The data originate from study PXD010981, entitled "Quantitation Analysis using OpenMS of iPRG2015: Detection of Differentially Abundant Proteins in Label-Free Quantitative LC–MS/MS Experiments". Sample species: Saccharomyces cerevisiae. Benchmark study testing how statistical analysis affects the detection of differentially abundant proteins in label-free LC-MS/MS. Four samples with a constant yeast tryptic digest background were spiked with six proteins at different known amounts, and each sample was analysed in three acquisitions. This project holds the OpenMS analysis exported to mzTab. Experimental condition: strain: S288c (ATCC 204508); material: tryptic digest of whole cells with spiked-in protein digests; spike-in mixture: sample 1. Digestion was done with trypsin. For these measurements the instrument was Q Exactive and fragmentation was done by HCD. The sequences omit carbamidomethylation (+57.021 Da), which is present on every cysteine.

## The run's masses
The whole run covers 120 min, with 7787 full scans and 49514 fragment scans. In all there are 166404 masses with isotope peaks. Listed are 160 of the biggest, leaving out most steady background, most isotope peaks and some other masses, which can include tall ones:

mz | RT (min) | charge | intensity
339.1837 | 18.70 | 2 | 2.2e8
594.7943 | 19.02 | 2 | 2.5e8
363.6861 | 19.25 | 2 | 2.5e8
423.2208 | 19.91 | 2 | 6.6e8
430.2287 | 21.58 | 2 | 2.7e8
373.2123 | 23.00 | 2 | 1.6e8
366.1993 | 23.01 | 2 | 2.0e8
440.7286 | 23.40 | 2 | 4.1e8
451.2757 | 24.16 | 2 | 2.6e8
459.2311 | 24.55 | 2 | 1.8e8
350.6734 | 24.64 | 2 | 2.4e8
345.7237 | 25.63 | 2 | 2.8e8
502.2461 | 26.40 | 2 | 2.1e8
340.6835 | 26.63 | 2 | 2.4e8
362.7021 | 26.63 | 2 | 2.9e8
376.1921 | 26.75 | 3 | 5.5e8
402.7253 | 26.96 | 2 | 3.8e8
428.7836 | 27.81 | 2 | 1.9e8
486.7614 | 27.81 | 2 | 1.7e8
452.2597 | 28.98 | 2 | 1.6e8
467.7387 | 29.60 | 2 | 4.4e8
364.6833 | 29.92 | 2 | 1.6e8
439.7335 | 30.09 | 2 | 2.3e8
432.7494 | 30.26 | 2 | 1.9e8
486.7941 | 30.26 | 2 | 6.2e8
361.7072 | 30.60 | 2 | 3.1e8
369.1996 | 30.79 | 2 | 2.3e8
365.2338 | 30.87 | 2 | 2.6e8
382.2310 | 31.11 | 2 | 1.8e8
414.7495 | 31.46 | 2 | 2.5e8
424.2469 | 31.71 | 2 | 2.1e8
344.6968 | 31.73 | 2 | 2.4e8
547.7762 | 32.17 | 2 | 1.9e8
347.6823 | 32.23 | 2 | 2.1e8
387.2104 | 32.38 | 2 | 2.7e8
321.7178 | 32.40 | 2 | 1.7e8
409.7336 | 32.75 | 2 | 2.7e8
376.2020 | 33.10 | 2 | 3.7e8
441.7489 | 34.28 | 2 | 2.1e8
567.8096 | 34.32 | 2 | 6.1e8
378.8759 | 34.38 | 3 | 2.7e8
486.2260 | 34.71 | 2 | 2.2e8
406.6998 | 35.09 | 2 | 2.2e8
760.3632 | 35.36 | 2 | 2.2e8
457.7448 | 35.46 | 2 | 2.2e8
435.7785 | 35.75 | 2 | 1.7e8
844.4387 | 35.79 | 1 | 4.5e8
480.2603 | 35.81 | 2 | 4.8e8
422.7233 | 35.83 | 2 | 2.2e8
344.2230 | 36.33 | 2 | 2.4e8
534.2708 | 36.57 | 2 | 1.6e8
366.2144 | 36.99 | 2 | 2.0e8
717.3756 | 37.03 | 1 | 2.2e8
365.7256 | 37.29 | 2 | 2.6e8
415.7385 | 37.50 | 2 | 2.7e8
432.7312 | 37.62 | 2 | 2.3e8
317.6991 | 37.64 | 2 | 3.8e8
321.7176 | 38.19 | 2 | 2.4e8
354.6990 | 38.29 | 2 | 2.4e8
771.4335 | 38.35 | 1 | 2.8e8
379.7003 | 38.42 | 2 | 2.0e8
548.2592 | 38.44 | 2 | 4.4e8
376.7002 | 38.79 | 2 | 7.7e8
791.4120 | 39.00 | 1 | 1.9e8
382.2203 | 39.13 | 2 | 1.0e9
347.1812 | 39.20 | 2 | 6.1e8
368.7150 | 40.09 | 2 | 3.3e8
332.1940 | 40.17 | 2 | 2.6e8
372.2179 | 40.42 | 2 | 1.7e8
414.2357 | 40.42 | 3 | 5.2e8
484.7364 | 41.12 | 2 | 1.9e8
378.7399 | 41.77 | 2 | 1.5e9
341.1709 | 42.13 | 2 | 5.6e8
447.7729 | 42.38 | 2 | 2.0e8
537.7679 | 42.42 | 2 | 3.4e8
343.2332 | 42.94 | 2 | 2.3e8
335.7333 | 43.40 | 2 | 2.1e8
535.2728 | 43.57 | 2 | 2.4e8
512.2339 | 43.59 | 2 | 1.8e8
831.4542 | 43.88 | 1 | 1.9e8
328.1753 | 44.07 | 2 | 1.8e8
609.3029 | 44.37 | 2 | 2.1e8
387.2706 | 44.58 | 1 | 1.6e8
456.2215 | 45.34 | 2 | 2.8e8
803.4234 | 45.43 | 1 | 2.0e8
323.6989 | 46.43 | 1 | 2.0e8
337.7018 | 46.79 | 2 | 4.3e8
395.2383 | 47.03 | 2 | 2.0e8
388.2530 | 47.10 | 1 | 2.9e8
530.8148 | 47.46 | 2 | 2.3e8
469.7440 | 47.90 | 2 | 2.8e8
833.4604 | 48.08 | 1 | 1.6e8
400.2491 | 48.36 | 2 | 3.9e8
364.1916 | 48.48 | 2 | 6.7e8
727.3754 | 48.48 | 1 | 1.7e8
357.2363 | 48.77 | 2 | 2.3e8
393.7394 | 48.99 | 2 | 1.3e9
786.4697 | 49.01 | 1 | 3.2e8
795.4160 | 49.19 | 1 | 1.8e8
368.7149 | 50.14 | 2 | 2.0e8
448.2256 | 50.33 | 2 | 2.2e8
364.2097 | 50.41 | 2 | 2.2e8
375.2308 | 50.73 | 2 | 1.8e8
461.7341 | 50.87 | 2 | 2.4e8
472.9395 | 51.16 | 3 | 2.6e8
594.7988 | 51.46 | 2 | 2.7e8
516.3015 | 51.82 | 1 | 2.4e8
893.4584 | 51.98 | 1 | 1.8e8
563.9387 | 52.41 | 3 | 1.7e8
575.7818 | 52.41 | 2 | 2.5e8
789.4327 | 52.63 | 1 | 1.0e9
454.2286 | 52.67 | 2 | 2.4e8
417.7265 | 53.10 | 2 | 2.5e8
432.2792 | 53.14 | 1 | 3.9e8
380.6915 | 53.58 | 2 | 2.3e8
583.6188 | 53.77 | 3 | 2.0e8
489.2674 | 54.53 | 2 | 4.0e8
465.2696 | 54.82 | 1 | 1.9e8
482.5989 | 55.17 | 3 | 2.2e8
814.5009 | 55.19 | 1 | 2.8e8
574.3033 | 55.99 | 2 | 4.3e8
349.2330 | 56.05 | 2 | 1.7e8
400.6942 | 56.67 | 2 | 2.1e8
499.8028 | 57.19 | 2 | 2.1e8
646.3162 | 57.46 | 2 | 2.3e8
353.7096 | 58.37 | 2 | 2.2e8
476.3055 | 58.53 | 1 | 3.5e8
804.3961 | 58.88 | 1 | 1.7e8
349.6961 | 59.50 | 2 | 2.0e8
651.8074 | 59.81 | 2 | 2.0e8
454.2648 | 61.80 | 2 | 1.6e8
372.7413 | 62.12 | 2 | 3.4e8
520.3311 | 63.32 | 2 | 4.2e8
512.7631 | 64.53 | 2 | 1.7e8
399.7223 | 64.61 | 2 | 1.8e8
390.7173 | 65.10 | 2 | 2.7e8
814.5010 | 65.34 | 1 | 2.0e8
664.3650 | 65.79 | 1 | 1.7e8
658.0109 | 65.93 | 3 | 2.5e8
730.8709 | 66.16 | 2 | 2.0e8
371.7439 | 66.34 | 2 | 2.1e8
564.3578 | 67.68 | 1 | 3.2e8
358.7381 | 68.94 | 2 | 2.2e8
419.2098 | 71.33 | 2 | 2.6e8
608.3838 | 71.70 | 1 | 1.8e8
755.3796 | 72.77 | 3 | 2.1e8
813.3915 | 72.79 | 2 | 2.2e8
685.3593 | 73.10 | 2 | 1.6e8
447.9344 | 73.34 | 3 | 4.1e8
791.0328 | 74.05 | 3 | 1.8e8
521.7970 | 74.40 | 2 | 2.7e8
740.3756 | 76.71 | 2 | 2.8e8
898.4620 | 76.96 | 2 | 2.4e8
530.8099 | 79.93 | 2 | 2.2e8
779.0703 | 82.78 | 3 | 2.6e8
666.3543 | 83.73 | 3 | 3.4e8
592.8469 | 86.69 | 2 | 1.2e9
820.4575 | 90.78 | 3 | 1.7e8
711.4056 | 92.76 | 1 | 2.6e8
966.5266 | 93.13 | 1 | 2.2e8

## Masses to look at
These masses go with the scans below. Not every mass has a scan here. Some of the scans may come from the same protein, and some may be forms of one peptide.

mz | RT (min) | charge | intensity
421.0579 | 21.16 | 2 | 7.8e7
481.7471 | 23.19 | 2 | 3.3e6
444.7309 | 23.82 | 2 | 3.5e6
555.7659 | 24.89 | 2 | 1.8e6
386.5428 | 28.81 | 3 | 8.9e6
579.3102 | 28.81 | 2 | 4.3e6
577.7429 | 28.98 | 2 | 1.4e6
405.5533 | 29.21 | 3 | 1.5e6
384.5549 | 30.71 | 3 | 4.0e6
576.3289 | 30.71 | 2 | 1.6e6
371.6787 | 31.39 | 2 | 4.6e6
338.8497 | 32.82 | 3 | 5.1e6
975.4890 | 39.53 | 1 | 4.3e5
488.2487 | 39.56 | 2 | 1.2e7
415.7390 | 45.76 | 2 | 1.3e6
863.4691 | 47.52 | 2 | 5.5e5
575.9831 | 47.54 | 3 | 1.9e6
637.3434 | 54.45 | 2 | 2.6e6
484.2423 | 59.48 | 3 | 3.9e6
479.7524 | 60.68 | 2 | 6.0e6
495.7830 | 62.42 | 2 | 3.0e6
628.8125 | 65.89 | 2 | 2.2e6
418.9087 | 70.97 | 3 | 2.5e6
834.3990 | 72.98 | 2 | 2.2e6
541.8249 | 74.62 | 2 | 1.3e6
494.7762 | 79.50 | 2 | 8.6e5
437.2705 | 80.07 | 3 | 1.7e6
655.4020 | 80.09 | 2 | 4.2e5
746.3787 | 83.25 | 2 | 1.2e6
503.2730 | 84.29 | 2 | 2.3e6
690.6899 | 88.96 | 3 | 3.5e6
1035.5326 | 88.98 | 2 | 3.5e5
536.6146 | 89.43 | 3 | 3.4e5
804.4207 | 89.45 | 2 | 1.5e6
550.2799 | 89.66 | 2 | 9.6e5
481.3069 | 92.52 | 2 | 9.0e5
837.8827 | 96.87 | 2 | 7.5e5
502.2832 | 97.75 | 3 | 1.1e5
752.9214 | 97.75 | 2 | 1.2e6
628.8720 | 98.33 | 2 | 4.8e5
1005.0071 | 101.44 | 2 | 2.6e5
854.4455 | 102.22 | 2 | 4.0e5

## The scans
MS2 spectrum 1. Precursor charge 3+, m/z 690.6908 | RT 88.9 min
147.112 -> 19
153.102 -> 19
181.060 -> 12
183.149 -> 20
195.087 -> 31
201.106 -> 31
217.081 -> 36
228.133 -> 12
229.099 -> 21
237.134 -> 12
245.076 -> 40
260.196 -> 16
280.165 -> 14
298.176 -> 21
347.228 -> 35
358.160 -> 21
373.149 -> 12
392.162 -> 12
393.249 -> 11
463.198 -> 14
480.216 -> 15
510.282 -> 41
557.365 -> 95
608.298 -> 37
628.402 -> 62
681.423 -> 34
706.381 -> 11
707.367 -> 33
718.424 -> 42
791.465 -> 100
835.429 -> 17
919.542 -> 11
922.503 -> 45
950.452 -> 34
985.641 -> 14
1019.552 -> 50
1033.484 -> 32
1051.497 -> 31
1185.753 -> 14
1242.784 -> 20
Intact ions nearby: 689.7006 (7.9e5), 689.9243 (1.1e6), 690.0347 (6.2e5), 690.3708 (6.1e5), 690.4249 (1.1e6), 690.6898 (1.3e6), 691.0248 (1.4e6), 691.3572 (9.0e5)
Peptide call: DELLHVQDTPMYAPISLK, 0.99
From: Ribosome biogenesis protein YTM1 (YTM1, Q12024)
Fragment assignments:
y1 147.11
y2 260.20
y3 347.23
y5 557.37
y6 628.40
y7 791.47
y8 922.50
y9 1019.55
y9++ 510.28
b2 245.08
b3 358.16
b5 608.30
b6 707.37
b7 835.43
b8 950.45
b9 1051.50
b9-H2O 1033.48
a2 217.08
internal-PM-CO 201.11
internal-VQ 228.13
internal-PM 229.10
internal-HV 237.13
internal-PIS-H2O 280.17
internal-PIS 298.18
internal-PMY 392.16
internal-PMYA 463.20
internal-HVQD 480.22

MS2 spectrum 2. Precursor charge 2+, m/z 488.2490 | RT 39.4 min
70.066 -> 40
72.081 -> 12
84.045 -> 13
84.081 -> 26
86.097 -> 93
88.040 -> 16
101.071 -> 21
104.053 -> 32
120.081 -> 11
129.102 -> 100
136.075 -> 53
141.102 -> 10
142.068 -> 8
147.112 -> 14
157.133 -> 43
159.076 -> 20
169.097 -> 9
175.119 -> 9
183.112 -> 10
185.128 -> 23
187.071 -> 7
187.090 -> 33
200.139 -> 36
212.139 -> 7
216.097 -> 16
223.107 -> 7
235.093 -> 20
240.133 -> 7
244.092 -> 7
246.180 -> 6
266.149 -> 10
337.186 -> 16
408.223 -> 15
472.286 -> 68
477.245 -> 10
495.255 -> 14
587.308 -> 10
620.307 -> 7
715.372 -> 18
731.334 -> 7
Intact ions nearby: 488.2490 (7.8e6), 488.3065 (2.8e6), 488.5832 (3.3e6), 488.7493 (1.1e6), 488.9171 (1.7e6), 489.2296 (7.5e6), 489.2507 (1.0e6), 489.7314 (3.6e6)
Peptide call: NLQVENMK, 0.90
From: Proteasome subunit beta type-7 (PRE4, P30657)
Fragment assignments:
y1 147.11
y5 620.31
y1-H2O 129.10
y6-NH3 731.33
a2 200.14
imm. V 72.08
imm. E-H2O 84.05
imm. K-NH3 84.08
imm. L/I 86.10
imm. Q 101.07
imm. M 104.05

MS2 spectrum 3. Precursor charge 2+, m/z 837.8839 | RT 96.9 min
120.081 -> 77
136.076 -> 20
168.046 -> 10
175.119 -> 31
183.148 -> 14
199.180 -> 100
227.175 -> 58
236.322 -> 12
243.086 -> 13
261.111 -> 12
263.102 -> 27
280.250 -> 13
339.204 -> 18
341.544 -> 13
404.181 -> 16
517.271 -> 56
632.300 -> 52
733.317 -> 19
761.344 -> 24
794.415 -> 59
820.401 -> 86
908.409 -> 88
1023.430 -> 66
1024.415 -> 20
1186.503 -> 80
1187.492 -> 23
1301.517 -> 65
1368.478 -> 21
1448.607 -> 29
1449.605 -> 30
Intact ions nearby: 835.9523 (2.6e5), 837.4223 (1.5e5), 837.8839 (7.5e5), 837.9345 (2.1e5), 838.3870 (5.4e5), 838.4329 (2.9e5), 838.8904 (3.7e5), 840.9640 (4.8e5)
Peptide call: LLFDYDFEDLNDR, 0.99
From: Ubiquitin-activating enzyme E1-like (UBA2, P52488)
Fragment assignments:
y1 175.12
y3 404.18
y4 517.27
y5 632.30
y6 761.34
y7 908.41
y8 1023.43
y9 1186.50
y10 1301.52
y11 1448.61
b2 227.18
a2 199.18
internal-FD 263.10
imm. F 120.08
imm. Y 136.08
y11 M+1 1449.61

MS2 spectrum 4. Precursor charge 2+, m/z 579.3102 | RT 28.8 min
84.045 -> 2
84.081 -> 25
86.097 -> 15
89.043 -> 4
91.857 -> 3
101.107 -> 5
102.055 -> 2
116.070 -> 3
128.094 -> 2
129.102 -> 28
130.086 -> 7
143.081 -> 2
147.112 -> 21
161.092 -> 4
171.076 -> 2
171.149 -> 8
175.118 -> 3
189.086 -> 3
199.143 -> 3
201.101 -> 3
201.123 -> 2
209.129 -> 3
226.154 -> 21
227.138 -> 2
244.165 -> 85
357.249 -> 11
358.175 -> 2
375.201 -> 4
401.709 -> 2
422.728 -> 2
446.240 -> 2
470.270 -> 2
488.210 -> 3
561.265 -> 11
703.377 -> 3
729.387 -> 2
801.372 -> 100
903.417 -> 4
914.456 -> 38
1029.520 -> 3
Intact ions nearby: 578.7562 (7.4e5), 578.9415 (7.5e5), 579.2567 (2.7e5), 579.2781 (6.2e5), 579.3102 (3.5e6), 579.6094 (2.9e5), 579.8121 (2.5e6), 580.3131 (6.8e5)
Peptide call: VVDRESDIPK, 0.99
From: Proteasome subunit beta type-7 (PRE4, P30657)
Fragment assignments:
y1 147.11
y2 244.17
y3 357.25
y7++ 422.73
b2 199.14
b4 470.27
b7 801.37
b8 914.46
y1-H2O 129.10
y1-NH3 130.09
y2-H2O 226.15
y2-NH3 227.14
a2 171.15
internal-DRES 488.21
imm. E-H2O 84.05
imm. K-NH3 84.08
imm. L/I 86.10
imm. K 101.11
imm. E 102.06

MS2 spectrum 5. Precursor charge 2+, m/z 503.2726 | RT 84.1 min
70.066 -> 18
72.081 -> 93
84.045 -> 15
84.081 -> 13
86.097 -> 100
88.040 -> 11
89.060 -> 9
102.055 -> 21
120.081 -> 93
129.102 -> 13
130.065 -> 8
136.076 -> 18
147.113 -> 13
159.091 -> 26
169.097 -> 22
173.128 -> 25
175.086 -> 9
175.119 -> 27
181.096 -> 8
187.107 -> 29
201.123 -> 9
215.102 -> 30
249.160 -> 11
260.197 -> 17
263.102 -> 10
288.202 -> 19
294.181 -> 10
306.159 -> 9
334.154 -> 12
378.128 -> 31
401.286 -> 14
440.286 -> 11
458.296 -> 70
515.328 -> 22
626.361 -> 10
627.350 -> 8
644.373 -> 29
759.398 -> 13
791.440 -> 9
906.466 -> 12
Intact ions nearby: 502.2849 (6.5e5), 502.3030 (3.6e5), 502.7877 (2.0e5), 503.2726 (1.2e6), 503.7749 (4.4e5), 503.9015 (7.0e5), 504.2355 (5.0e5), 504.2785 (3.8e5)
Peptide call: VDFWPTLK, 0.99
From: Mitochondrial fission 1 protein (FIS1, P40515)
Fragment assignments:
y1 147.11
y2 260.20
y4 458.30
y5 644.37
y6 791.44
y7 906.47
b2 215.10
y1-H2O 129.10
y4-H2O 440.29
y5-H2O 626.36
y5-NH3 627.35
a2 187.11
internal-DF 263.10
internal-FW-CO 306.16
internal-FW 334.15
imm. P 70.07
imm. V 72.08
imm. K-NH3 84.08
imm. L/I 86.10
imm. D 88.04
imm. F 120.08
imm. W 159.09

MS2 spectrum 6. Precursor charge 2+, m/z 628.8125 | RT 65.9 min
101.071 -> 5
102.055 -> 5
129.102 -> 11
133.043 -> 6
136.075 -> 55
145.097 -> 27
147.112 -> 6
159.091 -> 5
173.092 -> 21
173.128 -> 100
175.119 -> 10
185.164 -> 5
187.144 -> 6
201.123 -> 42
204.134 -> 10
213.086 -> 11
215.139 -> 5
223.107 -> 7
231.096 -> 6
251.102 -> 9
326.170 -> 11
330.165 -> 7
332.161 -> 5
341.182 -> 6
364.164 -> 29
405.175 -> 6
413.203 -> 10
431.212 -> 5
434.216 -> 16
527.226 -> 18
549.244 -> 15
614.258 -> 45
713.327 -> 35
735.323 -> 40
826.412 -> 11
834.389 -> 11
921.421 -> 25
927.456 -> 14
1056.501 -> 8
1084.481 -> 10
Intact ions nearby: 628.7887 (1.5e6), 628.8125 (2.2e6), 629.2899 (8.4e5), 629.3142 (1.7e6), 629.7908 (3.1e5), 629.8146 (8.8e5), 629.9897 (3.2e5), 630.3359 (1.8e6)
Peptide call: SLETLVSYCGK, 0.99
From: Ribosome biogenesis protein MAK21 (MAK21, Q12176)
Fragment assignments:
y1 147.11
y2 204.13
y3 364.16
y4 527.23
y5 614.26
y6 713.33
y7 826.41
y8 927.46
y9 1056.50
b2 201.12
b3 330.17
b4 431.21
y1-H2O 129.10
b4-H2O 413.20
a2 173.13
internal-TL-CO 187.14
internal-ET-H2O 213.09
internal-TL 215.14
internal-SY-CO 223.11
internal-ET 231.10
internal-SY 251.10
imm. E 102.06
imm. C(cam) 133.04
imm. Y 136.08

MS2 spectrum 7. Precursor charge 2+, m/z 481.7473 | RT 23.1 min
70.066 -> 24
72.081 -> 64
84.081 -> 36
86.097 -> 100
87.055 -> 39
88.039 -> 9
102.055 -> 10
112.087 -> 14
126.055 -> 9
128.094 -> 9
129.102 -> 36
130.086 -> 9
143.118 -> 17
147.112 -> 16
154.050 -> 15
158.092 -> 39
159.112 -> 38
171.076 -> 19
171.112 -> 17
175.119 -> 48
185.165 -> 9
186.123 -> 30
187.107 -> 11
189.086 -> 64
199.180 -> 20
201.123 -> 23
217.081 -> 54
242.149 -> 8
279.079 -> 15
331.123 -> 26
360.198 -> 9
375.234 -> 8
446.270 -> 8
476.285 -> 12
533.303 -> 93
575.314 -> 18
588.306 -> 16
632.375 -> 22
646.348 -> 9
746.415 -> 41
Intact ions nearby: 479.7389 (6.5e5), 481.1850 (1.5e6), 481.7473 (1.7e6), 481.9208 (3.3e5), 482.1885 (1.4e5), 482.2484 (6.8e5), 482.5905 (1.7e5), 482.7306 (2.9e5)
Peptide call: SENVGTVTR, 0.99
From: Casein kinase II subunit beta' (CKB2, P38930)
Fragment assignments:
y1 175.12
y3 375.23
y4 476.29
y5 533.30
y6 632.38
y7 746.42
b2 217.08
b3 331.12
y1-NH3 158.09
a2 189.09
internal-TV 201.12
imm. V 72.08
imm. N 87.06
imm. E 102.06
imm. R-NH3 112.09

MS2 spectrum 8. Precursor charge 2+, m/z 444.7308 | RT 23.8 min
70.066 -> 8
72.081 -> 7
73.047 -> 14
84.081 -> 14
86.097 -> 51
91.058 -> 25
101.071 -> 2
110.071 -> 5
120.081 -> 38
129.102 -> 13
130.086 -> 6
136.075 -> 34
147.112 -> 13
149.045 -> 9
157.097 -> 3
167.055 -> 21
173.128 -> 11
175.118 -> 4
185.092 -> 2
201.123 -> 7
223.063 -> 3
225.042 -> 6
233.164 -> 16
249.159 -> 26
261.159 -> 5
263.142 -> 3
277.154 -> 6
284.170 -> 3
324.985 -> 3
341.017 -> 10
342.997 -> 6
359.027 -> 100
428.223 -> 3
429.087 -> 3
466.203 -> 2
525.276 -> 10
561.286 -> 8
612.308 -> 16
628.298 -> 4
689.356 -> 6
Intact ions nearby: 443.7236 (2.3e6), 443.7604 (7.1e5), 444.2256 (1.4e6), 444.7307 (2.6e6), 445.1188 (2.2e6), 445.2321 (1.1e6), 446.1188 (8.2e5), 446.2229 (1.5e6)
Peptide call: no peptide assigned

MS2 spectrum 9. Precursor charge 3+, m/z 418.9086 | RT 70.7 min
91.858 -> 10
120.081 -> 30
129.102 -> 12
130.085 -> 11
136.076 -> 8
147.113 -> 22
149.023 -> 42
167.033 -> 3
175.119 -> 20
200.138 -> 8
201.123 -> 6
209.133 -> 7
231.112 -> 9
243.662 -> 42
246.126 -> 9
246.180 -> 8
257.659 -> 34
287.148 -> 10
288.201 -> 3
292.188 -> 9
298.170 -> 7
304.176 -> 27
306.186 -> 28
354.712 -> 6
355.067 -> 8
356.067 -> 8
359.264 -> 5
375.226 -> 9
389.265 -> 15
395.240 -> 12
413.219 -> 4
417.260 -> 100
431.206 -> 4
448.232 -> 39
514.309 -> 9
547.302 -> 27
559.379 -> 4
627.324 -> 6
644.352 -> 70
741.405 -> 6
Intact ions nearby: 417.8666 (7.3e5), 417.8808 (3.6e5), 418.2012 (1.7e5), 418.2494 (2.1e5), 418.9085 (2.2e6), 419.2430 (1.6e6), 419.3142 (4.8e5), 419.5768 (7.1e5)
Peptide call: FRIPPPVCLR, 0.99
From: Eukaryotic translation initiation factor 2 subunit beta (SUI3, P09064)
Fragment assignments:
y1 175.12
y2 288.20
y3 448.23
y4 547.30
y5 644.35
y6 741.41
b2 304.18
b3 417.26
b3++ 209.13
b4 514.31
b4++ 257.66
b5++ 306.19
b6++ 354.71
y3-NH3 431.21
y5-NH3 627.32
b2-NH3 287.15
b7-H2O++ 395.24
a3 389.27
imm. F 120.08

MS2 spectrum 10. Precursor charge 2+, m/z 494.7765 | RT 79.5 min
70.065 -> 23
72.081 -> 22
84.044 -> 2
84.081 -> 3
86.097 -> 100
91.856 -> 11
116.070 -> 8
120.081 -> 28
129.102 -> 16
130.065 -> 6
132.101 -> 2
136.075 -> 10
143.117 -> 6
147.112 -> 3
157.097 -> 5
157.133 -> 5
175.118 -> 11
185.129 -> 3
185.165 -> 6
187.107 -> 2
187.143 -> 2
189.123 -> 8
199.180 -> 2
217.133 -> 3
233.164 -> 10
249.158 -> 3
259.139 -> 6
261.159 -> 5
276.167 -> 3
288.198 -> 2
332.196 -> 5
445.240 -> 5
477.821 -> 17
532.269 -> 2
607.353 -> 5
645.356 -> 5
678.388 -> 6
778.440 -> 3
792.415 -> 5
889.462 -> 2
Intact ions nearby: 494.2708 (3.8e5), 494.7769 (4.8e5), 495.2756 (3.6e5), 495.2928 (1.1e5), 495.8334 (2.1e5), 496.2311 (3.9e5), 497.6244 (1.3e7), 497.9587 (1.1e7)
Peptide call: VPFLDEIR, 0.99
From: ATP-dependent DNA helicase II subunit 1 (YKU70, P32807)
Fragment assignments:
y1 175.12
y2 288.20
y4 532.27
y5 645.36
y6 792.42
y7 889.46
y7++ 445.24
internal-FL-CO 233.16
internal-FL 261.16
imm. P 70.07
imm. V 72.08
imm. E-H2O 84.04
imm. L/I 86.10
imm. F 120.08

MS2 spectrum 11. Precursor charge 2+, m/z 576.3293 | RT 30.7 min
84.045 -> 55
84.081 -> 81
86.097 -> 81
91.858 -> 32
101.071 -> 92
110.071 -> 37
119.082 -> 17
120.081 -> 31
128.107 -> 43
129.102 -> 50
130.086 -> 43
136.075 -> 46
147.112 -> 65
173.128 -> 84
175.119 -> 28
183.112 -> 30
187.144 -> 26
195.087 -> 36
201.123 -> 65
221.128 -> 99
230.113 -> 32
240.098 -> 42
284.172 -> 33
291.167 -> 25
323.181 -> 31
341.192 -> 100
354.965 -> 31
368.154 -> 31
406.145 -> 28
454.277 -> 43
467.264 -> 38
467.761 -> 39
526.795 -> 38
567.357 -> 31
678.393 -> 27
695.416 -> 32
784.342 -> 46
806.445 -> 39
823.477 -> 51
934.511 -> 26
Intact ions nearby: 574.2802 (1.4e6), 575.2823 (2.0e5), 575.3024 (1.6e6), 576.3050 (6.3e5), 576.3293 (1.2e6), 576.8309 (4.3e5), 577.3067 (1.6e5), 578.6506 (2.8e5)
Peptide call: VTQQQLIGHK, 0.99
From: Ribosome biogenesis protein YTM1 (YTM1, Q12024)
Fragment assignments:
y1 147.11
y2 284.17
y3 341.19
y4 454.28
y5 567.36
y6 695.42
y7 823.48
y9++ 526.80
b2 201.12
y1-H2O 129.10
y1-NH3 130.09
y3-H2O 323.18
y6-NH3 678.39
y7-NH3 806.45
y8-NH3 934.51
y8-NH3++ 467.76
b2-H2O 183.11
a2 173.13
internal-GH 195.09
internal-TQ 230.11
imm. Q-NH3 84.05
imm. K-NH3 84.08
imm. L/I 86.10
imm. Q 101.07
imm. H 110.07

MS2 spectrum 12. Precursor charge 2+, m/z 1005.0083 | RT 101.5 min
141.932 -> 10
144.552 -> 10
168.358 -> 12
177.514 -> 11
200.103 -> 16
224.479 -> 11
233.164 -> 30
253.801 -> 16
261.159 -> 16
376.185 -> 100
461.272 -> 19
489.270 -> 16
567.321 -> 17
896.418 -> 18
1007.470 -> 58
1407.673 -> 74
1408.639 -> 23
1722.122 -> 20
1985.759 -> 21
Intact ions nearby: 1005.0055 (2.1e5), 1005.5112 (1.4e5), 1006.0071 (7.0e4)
Peptide call: FLDIITGELPDSMTTVEK, 0.90
From: Nucleoporin NUP120 (NUP120, P35729)
Fragment assignments:
y9 1007.47
y13 1407.67
b2 261.16
b3 376.19
b4 489.27
a2 233.16
a4 461.27

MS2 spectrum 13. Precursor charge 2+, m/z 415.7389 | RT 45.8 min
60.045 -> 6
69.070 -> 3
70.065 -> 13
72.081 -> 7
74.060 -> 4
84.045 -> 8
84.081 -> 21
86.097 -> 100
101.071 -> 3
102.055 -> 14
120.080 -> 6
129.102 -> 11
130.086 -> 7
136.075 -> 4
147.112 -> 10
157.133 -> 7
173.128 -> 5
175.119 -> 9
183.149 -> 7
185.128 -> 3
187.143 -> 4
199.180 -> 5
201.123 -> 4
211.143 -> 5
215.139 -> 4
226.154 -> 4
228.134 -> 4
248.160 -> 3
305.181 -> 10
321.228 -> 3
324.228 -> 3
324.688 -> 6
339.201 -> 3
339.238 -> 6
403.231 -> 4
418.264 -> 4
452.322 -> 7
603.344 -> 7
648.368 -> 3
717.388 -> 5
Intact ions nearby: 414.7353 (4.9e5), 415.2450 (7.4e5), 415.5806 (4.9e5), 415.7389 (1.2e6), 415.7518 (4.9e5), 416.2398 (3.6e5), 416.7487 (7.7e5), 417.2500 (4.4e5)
Peptide call: INSLLDR, 0.70; alternatively something else, 0.30
From: ATP-dependent (S)-NAD(P)H-hydrate dehydratase (NNR2, P36059), if the peptide is right
Fragment assignments:
y1 175.12
y3 403.23
y5 603.34
y6 717.39
b2 228.13
imm. S 60.05
imm. L/I 86.10

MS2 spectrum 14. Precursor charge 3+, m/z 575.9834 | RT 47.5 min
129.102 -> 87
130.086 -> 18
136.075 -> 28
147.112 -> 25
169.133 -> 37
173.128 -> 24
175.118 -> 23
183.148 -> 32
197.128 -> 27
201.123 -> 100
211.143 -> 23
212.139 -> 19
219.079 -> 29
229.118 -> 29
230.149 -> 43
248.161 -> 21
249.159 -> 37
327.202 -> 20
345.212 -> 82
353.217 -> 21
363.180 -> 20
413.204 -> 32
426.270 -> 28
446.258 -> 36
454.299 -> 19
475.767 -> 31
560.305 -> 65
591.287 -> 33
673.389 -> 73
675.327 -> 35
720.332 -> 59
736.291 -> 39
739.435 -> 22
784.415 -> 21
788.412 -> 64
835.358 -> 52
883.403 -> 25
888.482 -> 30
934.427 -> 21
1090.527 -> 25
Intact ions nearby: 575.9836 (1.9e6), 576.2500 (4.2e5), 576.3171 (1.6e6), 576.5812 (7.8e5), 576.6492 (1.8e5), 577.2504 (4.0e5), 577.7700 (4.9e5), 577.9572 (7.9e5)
Peptide call: TKPVPLSDSQINTPTK, 0.99
From: Ubiquitin-activating enzyme E1-like (UBA2, P52488)
Fragment assignments:
y1 147.11
y2 248.16
y3 345.21
y4 446.26
y5 560.31
y6 673.39
y8 888.48
y10 1090.53
b2 230.15
b3 327.20
b4 426.27
y1-H2O 129.10
y1-NH3 130.09
y7-NH3 784.42
b2-H2O 212.14
b7-H2O++ 353.22
internal-PLSD 413.20

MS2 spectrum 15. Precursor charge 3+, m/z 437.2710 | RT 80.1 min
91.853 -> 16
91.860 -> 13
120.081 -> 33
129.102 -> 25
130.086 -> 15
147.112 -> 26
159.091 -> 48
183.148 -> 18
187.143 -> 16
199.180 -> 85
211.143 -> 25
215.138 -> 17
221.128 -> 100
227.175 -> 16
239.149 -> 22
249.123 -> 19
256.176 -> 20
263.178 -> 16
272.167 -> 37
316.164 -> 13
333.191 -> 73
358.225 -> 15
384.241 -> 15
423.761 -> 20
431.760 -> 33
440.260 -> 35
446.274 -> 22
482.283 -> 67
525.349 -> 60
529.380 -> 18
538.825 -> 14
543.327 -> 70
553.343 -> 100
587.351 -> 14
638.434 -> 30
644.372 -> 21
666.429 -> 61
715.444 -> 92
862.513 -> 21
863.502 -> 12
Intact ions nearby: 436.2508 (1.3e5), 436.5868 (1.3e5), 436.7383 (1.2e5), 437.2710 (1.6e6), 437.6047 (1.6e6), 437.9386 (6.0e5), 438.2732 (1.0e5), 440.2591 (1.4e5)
Peptide call: VRPSLLTPLWK, 0.99
From: 5-demethoxyubiquinone hydroxylase, mitochondrial (CAT5, P41735)
Fragment assignments:
y1 147.11
y2 333.19
y3 446.27
y4 543.33
y4++ 272.17
y5 644.37
b2 256.18
b4 440.26
b5 553.34
b6 666.43
b7++ 384.24
y1-H2O 129.10
y1-NH3 130.09
y2-NH3 316.16
b2-NH3 239.15
b2-NH3++ 120.08
b8-H2O++ 423.76
a5 525.35
a6 638.43
internal-PL-CO 183.15
internal-LT-CO 187.14
internal-LL-CO 199.18
internal-PL 211.14
internal-LT 215.14
internal-LL 227.18
imm. W 159.09

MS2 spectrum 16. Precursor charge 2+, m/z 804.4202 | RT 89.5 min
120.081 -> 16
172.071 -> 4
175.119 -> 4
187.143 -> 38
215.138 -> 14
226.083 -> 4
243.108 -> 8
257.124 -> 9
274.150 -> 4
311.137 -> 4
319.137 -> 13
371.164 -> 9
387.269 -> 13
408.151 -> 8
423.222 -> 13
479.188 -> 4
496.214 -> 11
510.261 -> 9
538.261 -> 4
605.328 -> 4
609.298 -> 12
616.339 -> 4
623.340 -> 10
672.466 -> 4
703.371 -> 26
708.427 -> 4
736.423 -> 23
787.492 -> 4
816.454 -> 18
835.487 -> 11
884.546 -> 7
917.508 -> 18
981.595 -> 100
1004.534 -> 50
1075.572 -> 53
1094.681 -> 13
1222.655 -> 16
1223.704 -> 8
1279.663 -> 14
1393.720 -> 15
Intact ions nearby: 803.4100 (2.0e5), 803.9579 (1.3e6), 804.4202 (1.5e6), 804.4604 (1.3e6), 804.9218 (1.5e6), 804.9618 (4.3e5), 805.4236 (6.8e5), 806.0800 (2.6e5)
Peptide call: TLNGFASTLSNDVLR, 0.99
From: Nucleoporin NUP120 (NUP120, P35729)
Fragment assignments:
y1 175.12
y3 387.27
y5 616.34
y6 703.37
y7 816.45
y8 917.51
y9 1004.53
y10 1075.57
y12 1279.66
b2 215.14
a2 187.14
internal-NG 172.07
internal-NGF 319.14
imm. F 120.08

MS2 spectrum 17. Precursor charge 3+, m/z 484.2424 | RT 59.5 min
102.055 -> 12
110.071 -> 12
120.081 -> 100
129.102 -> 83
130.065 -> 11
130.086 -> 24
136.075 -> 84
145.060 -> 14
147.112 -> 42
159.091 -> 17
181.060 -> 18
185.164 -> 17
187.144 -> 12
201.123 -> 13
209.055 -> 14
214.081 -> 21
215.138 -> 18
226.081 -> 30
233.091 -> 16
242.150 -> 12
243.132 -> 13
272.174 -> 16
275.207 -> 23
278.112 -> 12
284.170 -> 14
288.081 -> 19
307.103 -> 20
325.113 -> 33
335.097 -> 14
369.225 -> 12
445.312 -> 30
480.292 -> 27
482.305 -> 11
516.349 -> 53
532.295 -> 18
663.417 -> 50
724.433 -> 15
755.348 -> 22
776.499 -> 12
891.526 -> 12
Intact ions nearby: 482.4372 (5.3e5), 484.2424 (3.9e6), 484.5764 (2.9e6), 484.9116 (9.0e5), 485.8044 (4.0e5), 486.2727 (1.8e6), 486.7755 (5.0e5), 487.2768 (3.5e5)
Peptide call: ENGSGDDLFAGLKK, 0.99
From: Eukaryotic translation initiation factor 2 subunit beta (SUI3, P09064)
Fragment assignments:
y1 147.11
y2 275.21
y4 445.31
y5 516.35
y6 663.42
y7 776.50
y8 891.53
y10++ 532.30
y1-H2O 129.10
y1-NH3 130.09
b2-H2O 226.08
a1 102.06
internal-GS 145.06
internal-AGL 242.15
internal-GDD 288.08
imm. F 120.08

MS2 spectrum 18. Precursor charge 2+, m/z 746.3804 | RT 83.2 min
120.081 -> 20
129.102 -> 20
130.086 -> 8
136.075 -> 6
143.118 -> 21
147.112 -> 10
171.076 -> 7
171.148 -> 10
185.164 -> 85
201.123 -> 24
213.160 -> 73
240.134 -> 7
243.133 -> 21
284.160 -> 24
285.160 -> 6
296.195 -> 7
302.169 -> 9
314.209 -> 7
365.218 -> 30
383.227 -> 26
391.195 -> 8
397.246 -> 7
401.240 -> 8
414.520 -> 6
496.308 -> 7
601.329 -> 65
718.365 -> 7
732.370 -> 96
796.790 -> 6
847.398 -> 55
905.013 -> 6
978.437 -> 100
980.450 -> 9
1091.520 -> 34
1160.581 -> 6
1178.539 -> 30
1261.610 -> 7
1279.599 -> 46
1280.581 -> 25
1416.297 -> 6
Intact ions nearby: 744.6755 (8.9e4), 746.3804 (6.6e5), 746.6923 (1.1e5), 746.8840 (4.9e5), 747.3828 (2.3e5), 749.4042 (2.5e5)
Peptide call: LVTSIMDMPISRE, 0.99
From: Sorting nexin MVP1 (MVP1, P40959)
Fragment assignments:
y3 391.20
y5 601.33
y6 732.37
y7 847.40
y8 978.44
y9 1091.52
y11 1279.60
b2 213.16
b3 314.21
b4 401.24
b3-H2O 296.20
b4-H2O 383.23
b5-H2O 496.31
a2 185.16
internal-VT 201.12
internal-TSI-H2O 284.16
internal-TSI 302.17

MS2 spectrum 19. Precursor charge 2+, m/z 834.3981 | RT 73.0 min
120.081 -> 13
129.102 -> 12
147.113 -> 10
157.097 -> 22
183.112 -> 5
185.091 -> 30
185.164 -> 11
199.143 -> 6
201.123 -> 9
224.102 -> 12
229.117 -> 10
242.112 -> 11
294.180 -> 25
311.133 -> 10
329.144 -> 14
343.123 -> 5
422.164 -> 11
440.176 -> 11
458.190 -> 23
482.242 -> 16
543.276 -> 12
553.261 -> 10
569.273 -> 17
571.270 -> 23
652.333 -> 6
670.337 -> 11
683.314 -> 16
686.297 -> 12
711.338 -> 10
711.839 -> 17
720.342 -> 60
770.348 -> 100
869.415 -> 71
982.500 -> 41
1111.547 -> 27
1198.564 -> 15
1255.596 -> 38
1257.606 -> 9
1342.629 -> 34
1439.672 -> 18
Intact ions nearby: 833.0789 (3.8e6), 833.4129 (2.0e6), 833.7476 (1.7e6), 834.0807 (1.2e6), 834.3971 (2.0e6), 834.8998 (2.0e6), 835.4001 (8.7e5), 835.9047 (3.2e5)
Peptide call: LDPSGSELVSNSGMFK, 0.99
From: Tyrosine-protein phosphatase YVH1 (YVH1, Q02256)
Fragment assignments:
y1 147.11
y2 294.18
y4 482.24
y5 569.27
y6 683.31
y7 770.35
y8 869.42
y9 982.50
y10 1111.55
y11 1198.56
y12 1255.60
y13 1342.63
y14 1439.67
y14++ 720.34
b2 229.12
b7 686.30
y1-H2O 129.10
y14-H2O++ 711.34
a2 201.12
internal-PS-CO 157.10
internal-PS 185.09
internal-PSG-H2O 224.10
internal-PSG 242.11
internal-PSGS 329.14
internal-PSGSEL 571.27
imm. F 120.08
y14-H2O++ M+1 711.84

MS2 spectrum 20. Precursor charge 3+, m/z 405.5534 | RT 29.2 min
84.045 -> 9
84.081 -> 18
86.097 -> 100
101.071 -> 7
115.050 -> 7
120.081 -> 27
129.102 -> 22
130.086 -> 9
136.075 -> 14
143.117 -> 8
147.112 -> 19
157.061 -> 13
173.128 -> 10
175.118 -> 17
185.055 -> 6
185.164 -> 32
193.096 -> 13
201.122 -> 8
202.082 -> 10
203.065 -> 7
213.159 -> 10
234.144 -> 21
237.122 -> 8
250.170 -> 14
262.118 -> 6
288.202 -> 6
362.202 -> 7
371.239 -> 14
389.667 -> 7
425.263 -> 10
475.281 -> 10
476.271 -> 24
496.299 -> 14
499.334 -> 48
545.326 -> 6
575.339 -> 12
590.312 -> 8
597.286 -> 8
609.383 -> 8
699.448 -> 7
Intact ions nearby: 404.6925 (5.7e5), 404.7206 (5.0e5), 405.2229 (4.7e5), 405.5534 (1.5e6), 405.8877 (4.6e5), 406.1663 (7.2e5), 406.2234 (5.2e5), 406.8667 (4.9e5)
Peptide call: SNQADSLPVRK, 0.90
From: Acireductone dioxygenase (ADI1, Q03677)
Fragment assignments:
y1 147.11
y4 499.33
y4++ 250.17
y6 699.45
b2 202.08
y1-H2O 129.10
y1-NH3 130.09
b2-NH3 185.06
imm. Q-NH3 84.05
imm. K-NH3 84.08
imm. L/I 86.10
imm. Q 101.07

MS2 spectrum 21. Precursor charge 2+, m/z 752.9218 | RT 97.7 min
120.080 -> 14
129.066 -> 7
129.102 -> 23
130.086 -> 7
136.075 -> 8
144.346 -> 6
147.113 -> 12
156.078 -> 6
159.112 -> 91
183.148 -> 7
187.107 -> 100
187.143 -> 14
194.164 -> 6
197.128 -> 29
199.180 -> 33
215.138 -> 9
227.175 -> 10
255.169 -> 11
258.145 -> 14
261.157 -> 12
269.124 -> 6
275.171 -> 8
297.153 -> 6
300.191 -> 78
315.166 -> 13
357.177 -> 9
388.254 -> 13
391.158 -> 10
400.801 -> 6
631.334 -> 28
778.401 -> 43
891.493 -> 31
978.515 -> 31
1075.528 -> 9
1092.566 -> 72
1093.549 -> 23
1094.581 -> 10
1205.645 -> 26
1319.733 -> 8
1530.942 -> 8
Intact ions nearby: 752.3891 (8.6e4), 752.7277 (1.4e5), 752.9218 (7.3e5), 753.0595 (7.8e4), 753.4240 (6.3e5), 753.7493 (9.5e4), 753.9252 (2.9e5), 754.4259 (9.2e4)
Peptide call: SVILNSLFNEIQK, 0.99
From: Uncharacterized protein YPL245W (YPL245W, Q12179)
Fragment assignments:
y1 147.11
y2 275.17
y3 388.25
y5 631.33
y6 778.40
y7 891.49
y8 978.52
y9 1092.57
y10 1205.65
b2 187.11
b3 300.19
y1-H2O 129.10
y1-NH3 130.09
y2-NH3 258.15
a2 159.11
internal-IL-CO 199.18
internal-IL 227.18
internal-LNS-H2O 297.15
internal-LNS 315.17
internal-NEI 357.18
internal-FNE 391.16
imm. F 120.08

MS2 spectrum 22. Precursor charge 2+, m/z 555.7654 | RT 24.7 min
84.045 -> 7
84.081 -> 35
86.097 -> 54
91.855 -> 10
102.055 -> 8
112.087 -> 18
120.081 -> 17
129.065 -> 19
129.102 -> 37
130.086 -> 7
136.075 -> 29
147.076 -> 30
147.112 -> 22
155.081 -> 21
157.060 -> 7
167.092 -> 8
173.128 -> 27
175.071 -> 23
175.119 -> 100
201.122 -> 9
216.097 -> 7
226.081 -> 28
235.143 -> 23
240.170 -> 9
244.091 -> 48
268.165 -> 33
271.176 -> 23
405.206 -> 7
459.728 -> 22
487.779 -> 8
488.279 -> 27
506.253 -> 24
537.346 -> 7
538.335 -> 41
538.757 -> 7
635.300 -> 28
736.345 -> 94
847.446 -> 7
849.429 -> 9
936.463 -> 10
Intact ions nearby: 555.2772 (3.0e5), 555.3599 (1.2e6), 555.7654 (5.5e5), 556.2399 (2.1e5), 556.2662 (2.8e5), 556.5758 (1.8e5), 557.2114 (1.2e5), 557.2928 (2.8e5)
Peptide call: SSSLTETTER, 0.99
From: Uncharacterized protein YLR363W-A (YLR363W-A, Q3E747)
Fragment assignments:
y1 175.12
y3 405.21
y4 506.25
y5 635.30
y6 736.35
y7 849.43
y8 936.46
b2 175.07
y8-H2O++ 459.73
b2-H2O 157.06
b3-H2O 244.09
a2 147.08
internal-SL-CO 173.13
internal-SL 201.12
imm. E-H2O 84.05
imm. L/I 86.10
imm. E 102.06
imm. R-NH3 112.09

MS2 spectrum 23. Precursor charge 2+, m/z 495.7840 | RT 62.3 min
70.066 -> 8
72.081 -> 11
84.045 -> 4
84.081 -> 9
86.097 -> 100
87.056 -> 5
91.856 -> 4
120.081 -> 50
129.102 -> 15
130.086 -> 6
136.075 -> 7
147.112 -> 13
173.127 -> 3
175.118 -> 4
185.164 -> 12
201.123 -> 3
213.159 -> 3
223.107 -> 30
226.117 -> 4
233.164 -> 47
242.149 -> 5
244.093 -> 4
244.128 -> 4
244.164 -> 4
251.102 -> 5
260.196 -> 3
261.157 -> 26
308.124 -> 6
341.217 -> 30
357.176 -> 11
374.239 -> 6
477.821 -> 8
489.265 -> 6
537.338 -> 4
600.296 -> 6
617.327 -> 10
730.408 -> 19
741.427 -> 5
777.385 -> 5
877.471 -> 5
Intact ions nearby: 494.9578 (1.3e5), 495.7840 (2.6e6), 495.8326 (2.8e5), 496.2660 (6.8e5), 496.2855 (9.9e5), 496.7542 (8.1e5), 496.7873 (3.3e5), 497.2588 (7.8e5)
Peptide call: LFIQDINK, 0.99
From: Ubiquitin-activating enzyme E1-like (UBA2, P52488)
Fragment assignments:
y1 147.11
y4 489.27
y7 877.47
b2 261.16
b3 374.24
b5 617.33
b6 730.41
y1-H2O 129.10
y1-NH3 130.09
y2-NH3 244.13
b5-NH3 600.30
a2 233.16
internal-IQ 242.15
internal-QD 244.09
internal-IQD 357.18
imm. Q-NH3 84.05
imm. K-NH3 84.08
imm. L/I 86.10
imm. N 87.06
imm. F 120.08

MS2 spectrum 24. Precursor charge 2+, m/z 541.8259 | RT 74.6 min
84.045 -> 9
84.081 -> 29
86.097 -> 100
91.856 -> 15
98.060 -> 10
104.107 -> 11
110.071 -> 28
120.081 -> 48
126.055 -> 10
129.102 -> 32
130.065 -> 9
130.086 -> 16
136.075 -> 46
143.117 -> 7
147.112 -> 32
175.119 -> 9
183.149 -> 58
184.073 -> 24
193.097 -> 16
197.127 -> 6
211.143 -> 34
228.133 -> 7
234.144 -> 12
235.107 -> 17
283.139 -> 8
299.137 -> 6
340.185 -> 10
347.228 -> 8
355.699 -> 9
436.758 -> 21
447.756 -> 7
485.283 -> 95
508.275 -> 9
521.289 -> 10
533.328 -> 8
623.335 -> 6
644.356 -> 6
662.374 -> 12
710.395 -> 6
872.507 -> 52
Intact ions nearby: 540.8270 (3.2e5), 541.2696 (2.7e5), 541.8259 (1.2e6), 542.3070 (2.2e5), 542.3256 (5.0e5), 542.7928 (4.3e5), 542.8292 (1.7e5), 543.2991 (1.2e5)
Peptide call: IPPIESVLSK, 0.99
From: Uncharacterized protein YPL245W (YPL245W, Q12179)
Fragment assignments:
y1 147.11
y2 234.14
y3 347.23
y5 533.33
y6 662.37
y8 872.51
y8++ 436.76
y9++ 485.28
b2 211.14
y1-H2O 129.10
y1-NH3 130.09
y6-H2O 644.36
a2 183.15
internal-PIE 340.19
internal-PPIESV 623.34
imm. E-H2O 84.05
imm. K-NH3 84.08
imm. L/I 86.10

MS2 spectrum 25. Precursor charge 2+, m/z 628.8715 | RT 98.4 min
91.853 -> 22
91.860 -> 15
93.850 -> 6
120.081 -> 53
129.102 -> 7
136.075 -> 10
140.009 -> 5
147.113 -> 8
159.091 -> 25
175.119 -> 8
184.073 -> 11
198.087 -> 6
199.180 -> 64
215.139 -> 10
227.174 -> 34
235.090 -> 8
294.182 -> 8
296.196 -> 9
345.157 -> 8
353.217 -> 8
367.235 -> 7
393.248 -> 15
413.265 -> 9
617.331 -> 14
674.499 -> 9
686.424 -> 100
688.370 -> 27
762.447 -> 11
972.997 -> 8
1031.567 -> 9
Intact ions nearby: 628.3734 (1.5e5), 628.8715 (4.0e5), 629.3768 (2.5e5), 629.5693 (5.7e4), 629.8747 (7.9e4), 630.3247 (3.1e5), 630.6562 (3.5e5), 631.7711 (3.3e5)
Peptide call: LLSAWPPVVFK, 0.99
From: PAN2-PAN3 deadenylation complex catalytic subunit PAN2 (PAN2, P53010)
Fragment assignments:
y1 147.11
y2 294.18
y3 393.25
y6 686.42
b2 227.17
y1-H2O 129.10
b3-H2O 296.20
b4-H2O 367.24
a2 199.18
internal-SAW 345.16
imm. F 120.08
imm. W 159.09

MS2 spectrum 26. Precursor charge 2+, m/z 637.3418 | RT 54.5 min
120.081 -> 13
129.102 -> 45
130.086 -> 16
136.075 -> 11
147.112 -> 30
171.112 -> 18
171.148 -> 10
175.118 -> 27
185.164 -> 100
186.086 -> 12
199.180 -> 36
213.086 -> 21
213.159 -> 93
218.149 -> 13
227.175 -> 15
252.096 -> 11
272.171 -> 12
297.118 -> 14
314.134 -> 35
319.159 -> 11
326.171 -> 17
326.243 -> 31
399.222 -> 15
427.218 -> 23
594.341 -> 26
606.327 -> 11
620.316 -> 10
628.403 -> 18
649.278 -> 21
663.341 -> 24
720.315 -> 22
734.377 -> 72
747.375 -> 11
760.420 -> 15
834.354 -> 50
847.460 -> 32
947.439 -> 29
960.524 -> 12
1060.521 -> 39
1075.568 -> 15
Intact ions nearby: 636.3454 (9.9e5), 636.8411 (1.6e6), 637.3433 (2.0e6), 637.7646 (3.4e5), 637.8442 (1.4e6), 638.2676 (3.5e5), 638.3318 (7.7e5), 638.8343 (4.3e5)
Peptide call: TPDLIASQVSSR, 0.95
From: Protein FMP25, mitochondrial (FMP25, Q08023)
Fragment assignments:
y1 175.12
y6 663.34
y7 734.38
y8 847.46
y10 1075.57
b3 314.13
b4 427.22
a2 171.11
a4 399.22
internal-PDL 326.17
Likely also present: IVLLNASNEGDK [z=2] - y1 147.11, b2 213.16, y3 319.16, b3 326.24, y6 649.28, y7 720.32, y8 834.35, y9 947.44, y10 1060.52

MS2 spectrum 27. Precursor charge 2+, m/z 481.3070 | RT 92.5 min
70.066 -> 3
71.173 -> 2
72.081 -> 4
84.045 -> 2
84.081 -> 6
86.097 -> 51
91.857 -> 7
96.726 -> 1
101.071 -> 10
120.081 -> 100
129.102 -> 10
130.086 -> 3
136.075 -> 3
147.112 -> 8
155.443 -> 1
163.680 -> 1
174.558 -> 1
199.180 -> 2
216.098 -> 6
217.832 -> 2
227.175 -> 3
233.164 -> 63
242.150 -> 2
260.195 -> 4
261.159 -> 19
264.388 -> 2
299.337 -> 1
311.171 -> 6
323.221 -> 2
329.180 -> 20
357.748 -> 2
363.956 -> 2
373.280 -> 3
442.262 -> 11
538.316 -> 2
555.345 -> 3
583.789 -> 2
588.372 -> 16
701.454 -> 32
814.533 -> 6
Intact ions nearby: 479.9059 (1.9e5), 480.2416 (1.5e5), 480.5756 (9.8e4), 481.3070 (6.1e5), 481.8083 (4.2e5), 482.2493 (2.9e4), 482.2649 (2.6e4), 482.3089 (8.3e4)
Peptide call: FLLSQLIK, 0.99
From: PAN2-PAN3 deadenylation complex catalytic subunit PAN2 (PAN2, P53010)
Fragment assignments:
y1 147.11
y2 260.20
y3 373.28
y5 588.37
y6 701.45
y7 814.53
b2 261.16
y1-H2O 129.10
y1-NH3 130.09
a2 233.16
internal-LL-CO 199.18
internal-SQ 216.10
internal-LL 227.18
internal-QL 242.15
internal-LSQ-H2O 311.17
internal-LSQ 329.18
internal-LLSQ 442.26
imm. Q-NH3 84.05
imm. K-NH3 84.08
imm. L/I 86.10
imm. Q 101.07
imm. F 120.08

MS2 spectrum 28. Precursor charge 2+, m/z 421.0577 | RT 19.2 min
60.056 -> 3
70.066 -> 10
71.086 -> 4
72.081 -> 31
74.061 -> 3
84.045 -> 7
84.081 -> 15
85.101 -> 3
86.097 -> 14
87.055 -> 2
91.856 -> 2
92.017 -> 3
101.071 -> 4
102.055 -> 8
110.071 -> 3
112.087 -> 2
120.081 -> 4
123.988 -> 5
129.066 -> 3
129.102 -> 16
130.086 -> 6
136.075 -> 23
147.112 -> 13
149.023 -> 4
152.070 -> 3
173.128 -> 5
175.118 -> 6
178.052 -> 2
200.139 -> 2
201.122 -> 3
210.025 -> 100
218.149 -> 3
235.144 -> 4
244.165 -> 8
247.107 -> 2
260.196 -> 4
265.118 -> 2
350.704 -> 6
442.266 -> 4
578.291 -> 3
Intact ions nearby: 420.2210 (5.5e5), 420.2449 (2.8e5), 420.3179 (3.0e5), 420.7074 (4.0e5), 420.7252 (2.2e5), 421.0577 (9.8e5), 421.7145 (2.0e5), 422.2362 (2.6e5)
Peptide call: unknown

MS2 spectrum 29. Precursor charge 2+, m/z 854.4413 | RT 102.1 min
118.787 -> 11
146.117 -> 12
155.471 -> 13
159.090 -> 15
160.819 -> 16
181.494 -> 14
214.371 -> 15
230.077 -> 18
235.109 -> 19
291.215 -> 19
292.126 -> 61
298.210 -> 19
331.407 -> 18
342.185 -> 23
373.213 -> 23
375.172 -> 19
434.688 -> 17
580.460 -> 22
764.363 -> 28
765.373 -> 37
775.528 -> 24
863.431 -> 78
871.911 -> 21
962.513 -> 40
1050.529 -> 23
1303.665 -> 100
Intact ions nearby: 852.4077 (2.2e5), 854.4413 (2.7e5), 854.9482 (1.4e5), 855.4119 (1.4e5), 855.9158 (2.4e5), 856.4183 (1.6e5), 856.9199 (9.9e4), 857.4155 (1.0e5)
Peptide call: SFGLPMLVVGGGGYTPR, 0.90
From: Probable histone deacetylase HOS2 (HOS2, P53096)
Fragment assignments:
y3 373.21
y8 764.36
y9 863.43
y10 962.51
y13 1303.67
b2 235.11
b3 292.13
internal-LPM 342.19

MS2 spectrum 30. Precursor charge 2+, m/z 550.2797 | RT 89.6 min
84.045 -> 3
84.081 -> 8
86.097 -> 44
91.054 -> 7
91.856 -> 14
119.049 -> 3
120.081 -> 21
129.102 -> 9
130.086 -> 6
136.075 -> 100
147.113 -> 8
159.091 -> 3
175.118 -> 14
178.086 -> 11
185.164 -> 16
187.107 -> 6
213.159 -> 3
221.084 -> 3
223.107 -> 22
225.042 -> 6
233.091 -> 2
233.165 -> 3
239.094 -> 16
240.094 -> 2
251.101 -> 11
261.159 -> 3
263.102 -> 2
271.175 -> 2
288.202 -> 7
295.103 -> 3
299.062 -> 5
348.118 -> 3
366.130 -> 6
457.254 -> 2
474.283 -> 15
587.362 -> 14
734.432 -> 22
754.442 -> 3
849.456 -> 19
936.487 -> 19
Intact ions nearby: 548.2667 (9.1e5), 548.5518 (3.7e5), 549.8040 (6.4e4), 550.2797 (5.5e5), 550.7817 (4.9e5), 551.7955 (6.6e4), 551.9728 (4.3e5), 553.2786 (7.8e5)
Peptide call: YSDFLWLR, 0.99
From: Sorting nexin MVP1 (MVP1, P40959)
Fragment assignments:
y1 175.12
y2 288.20
y3 474.28
y4 587.36
y5 734.43
y6 849.46
y7 936.49
b2 251.10
b3 366.13
y2-NH3 271.18
y3-NH3 457.25
b2-H2O 233.09
b3-H2O 348.12
a2 223.11
internal-FL-CO 233.17
internal-FL 261.16
internal-DF 263.10
imm. L/I 86.10
imm. F 120.08
imm. Y 136.08
imm. W 159.09

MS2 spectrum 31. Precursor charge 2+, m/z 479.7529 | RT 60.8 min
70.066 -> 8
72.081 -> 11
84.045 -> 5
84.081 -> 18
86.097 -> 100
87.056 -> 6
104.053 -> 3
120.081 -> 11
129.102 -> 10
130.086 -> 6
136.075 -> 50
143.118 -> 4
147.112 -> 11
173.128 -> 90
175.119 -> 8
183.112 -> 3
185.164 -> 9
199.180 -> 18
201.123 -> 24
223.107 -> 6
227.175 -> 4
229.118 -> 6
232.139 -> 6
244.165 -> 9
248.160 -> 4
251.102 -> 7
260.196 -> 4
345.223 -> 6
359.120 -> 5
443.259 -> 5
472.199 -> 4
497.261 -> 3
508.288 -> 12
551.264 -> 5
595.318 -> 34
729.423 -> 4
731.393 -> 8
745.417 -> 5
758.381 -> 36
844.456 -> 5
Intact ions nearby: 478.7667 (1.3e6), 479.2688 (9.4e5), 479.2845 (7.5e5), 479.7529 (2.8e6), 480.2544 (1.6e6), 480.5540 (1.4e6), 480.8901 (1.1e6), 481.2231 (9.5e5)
Peptide call: unidentified

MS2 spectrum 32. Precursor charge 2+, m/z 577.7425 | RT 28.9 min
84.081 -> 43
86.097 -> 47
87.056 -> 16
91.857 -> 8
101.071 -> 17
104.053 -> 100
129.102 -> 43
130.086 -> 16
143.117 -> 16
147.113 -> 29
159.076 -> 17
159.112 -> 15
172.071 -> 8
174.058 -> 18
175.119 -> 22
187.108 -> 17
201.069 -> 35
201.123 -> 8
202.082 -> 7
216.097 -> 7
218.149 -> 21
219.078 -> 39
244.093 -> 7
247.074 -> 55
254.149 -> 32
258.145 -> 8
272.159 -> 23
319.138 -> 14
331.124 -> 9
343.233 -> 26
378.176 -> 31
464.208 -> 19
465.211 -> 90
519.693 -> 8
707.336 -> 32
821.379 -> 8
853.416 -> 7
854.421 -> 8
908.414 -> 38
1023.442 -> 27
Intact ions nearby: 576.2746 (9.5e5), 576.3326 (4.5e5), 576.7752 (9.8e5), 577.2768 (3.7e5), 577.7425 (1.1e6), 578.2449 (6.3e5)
Peptide call: MDSNEISCAK, 0.99
From: Altered inheritance of mitochondria protein 6 (AIM6, Q07716)
Fragment assignments:
y1 147.11
y2 218.15
y3 378.18
y4 465.21
y6 707.34
y7 821.38
y8 908.41
y9 1023.44
b2 247.07
y1-H2O 129.10
y1-NH3 130.09
y2-NH3 201.12
a2 219.08
internal-SN 202.08
internal-NE-CO 216.10
internal-NE 244.09
internal-SNE 331.12
imm. K-NH3 84.08
imm. L/I 86.10
imm. N 87.06
imm. M 104.05

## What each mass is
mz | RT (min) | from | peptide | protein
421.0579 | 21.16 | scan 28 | unlabelled | -
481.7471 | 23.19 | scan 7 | SENVGTVTR | CKB2
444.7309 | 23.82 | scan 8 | unlabelled | -
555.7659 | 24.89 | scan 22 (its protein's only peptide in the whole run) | SSSLTETTER | YLR363W-A (rests on one peptide)
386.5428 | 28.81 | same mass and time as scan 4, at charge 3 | VVDRESDIPK | PRE4
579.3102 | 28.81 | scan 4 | VVDRESDIPK | PRE4
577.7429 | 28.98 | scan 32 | MDSNEISCAK | AIM6
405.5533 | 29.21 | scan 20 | SNQADSLPVRK | ADI1
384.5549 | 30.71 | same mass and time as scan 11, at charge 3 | VTQQQLIGHK | YTM1
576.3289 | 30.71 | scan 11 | VTQQQLIGHK | YTM1
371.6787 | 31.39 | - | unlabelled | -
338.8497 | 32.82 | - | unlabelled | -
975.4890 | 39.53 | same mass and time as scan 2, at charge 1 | NLQVENMK | PRE4
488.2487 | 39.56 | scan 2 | NLQVENMK | PRE4
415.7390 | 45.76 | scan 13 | INSLLDR (uncertain) | NNR2, if the peptide is right
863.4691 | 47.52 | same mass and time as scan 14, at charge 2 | TKPVPLSDSQINTPTK | UBA2
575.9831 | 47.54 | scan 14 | TKPVPLSDSQINTPTK | UBA2
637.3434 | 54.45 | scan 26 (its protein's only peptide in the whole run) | TPDLIASQVSSR | FMP25 (rests on one peptide)
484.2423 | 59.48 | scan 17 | ENGSGDDLFAGLKK | SUI3
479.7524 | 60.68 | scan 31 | unlabelled | -
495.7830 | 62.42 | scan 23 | LFIQDINK | UBA2
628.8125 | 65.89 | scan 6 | SLETLVSYCGK | MAK21
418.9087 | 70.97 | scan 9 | FRIPPPVCLR | SUI3
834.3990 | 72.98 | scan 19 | LDPSGSELVSNSGMFK | YVH1
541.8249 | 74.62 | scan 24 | IPPIESVLSK | YPL245W
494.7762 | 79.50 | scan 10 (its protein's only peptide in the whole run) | VPFLDEIR | YKU70 (rests on one peptide)
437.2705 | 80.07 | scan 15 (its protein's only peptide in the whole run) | VRPSLLTPLWK | CAT5 (rests on one peptide)
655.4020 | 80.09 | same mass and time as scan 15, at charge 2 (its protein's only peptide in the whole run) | VRPSLLTPLWK | CAT5 (rests on one peptide)
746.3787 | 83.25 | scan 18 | LVTSIMDMPISRE | MVP1
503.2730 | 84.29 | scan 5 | VDFWPTLK | FIS1
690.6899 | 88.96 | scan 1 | DELLHVQDTPMYAPISLK | YTM1
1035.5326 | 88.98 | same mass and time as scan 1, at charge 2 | DELLHVQDTPMYAPISLK | YTM1
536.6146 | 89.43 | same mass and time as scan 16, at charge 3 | TLNGFASTLSNDVLR | NUP120
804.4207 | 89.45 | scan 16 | TLNGFASTLSNDVLR | NUP120
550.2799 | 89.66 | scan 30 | YSDFLWLR | MVP1
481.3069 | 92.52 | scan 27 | FLLSQLIK | PAN2
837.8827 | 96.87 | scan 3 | LLFDYDFEDLNDR | UBA2
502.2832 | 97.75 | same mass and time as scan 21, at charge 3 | SVILNSLFNEIQK | YPL245W
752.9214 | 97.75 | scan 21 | SVILNSLFNEIQK | YPL245W
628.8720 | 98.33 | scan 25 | LLSAWPPVVFK | PAN2
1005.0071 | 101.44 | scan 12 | FLDIITGELPDSMTTVEK | NUP120
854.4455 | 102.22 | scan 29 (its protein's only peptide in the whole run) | SFGLPMLVVGGGGYTPR | HOS2 (rests on one peptide)

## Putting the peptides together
- Scans 1 and 11: 2 peptides of Ribosome biogenesis protein YTM1 (YTM1, Q12024). These scans cover residues 18-35 and 366-375 of its 460 residues.
- Scans 2 and 4: 2 peptides of Proteasome subunit beta type-7 (PRE4, P30657). These scans cover residues 191-200 and 244-251 of its 266 residues.
- Scans 3, 14 and 23: 3 peptides of Ubiquitin-activating enzyme E1-like (UBA2, P52488). These scans cover residues 257-264, 276-291 and 485-497 of its 636 residues.
- Scans 9 and 17: 2 peptides of Eukaryotic translation initiation factor 2 subunit beta (SUI3, P09064). These scans cover residues 37-50 and 158-167 of its 285 residues.
- Scans 12 and 16: 2 peptides of Nucleoporin NUP120 (NUP120, P35729). These scans cover residues 512-526 and 532-549 of its 1037 residues.
- Scans 18 and 30: 2 peptides of Sorting nexin MVP1 (MVP1, P40959). These scans cover residues 173-180 and 499-511 of its 511 residues.
- Scans 21 and 24: 2 peptides of Uncharacterized protein YPL245W (YPL245W, Q12179). These scans cover residues 83-95 and 262-271 of its 454 residues.
- Scans 25 and 27: 2 peptides of PAN2-PAN3 deadenylation complex catalytic subunit PAN2 (PAN2, P53010). These scans cover residues 377-387 and 625-632 of its 1115 residues.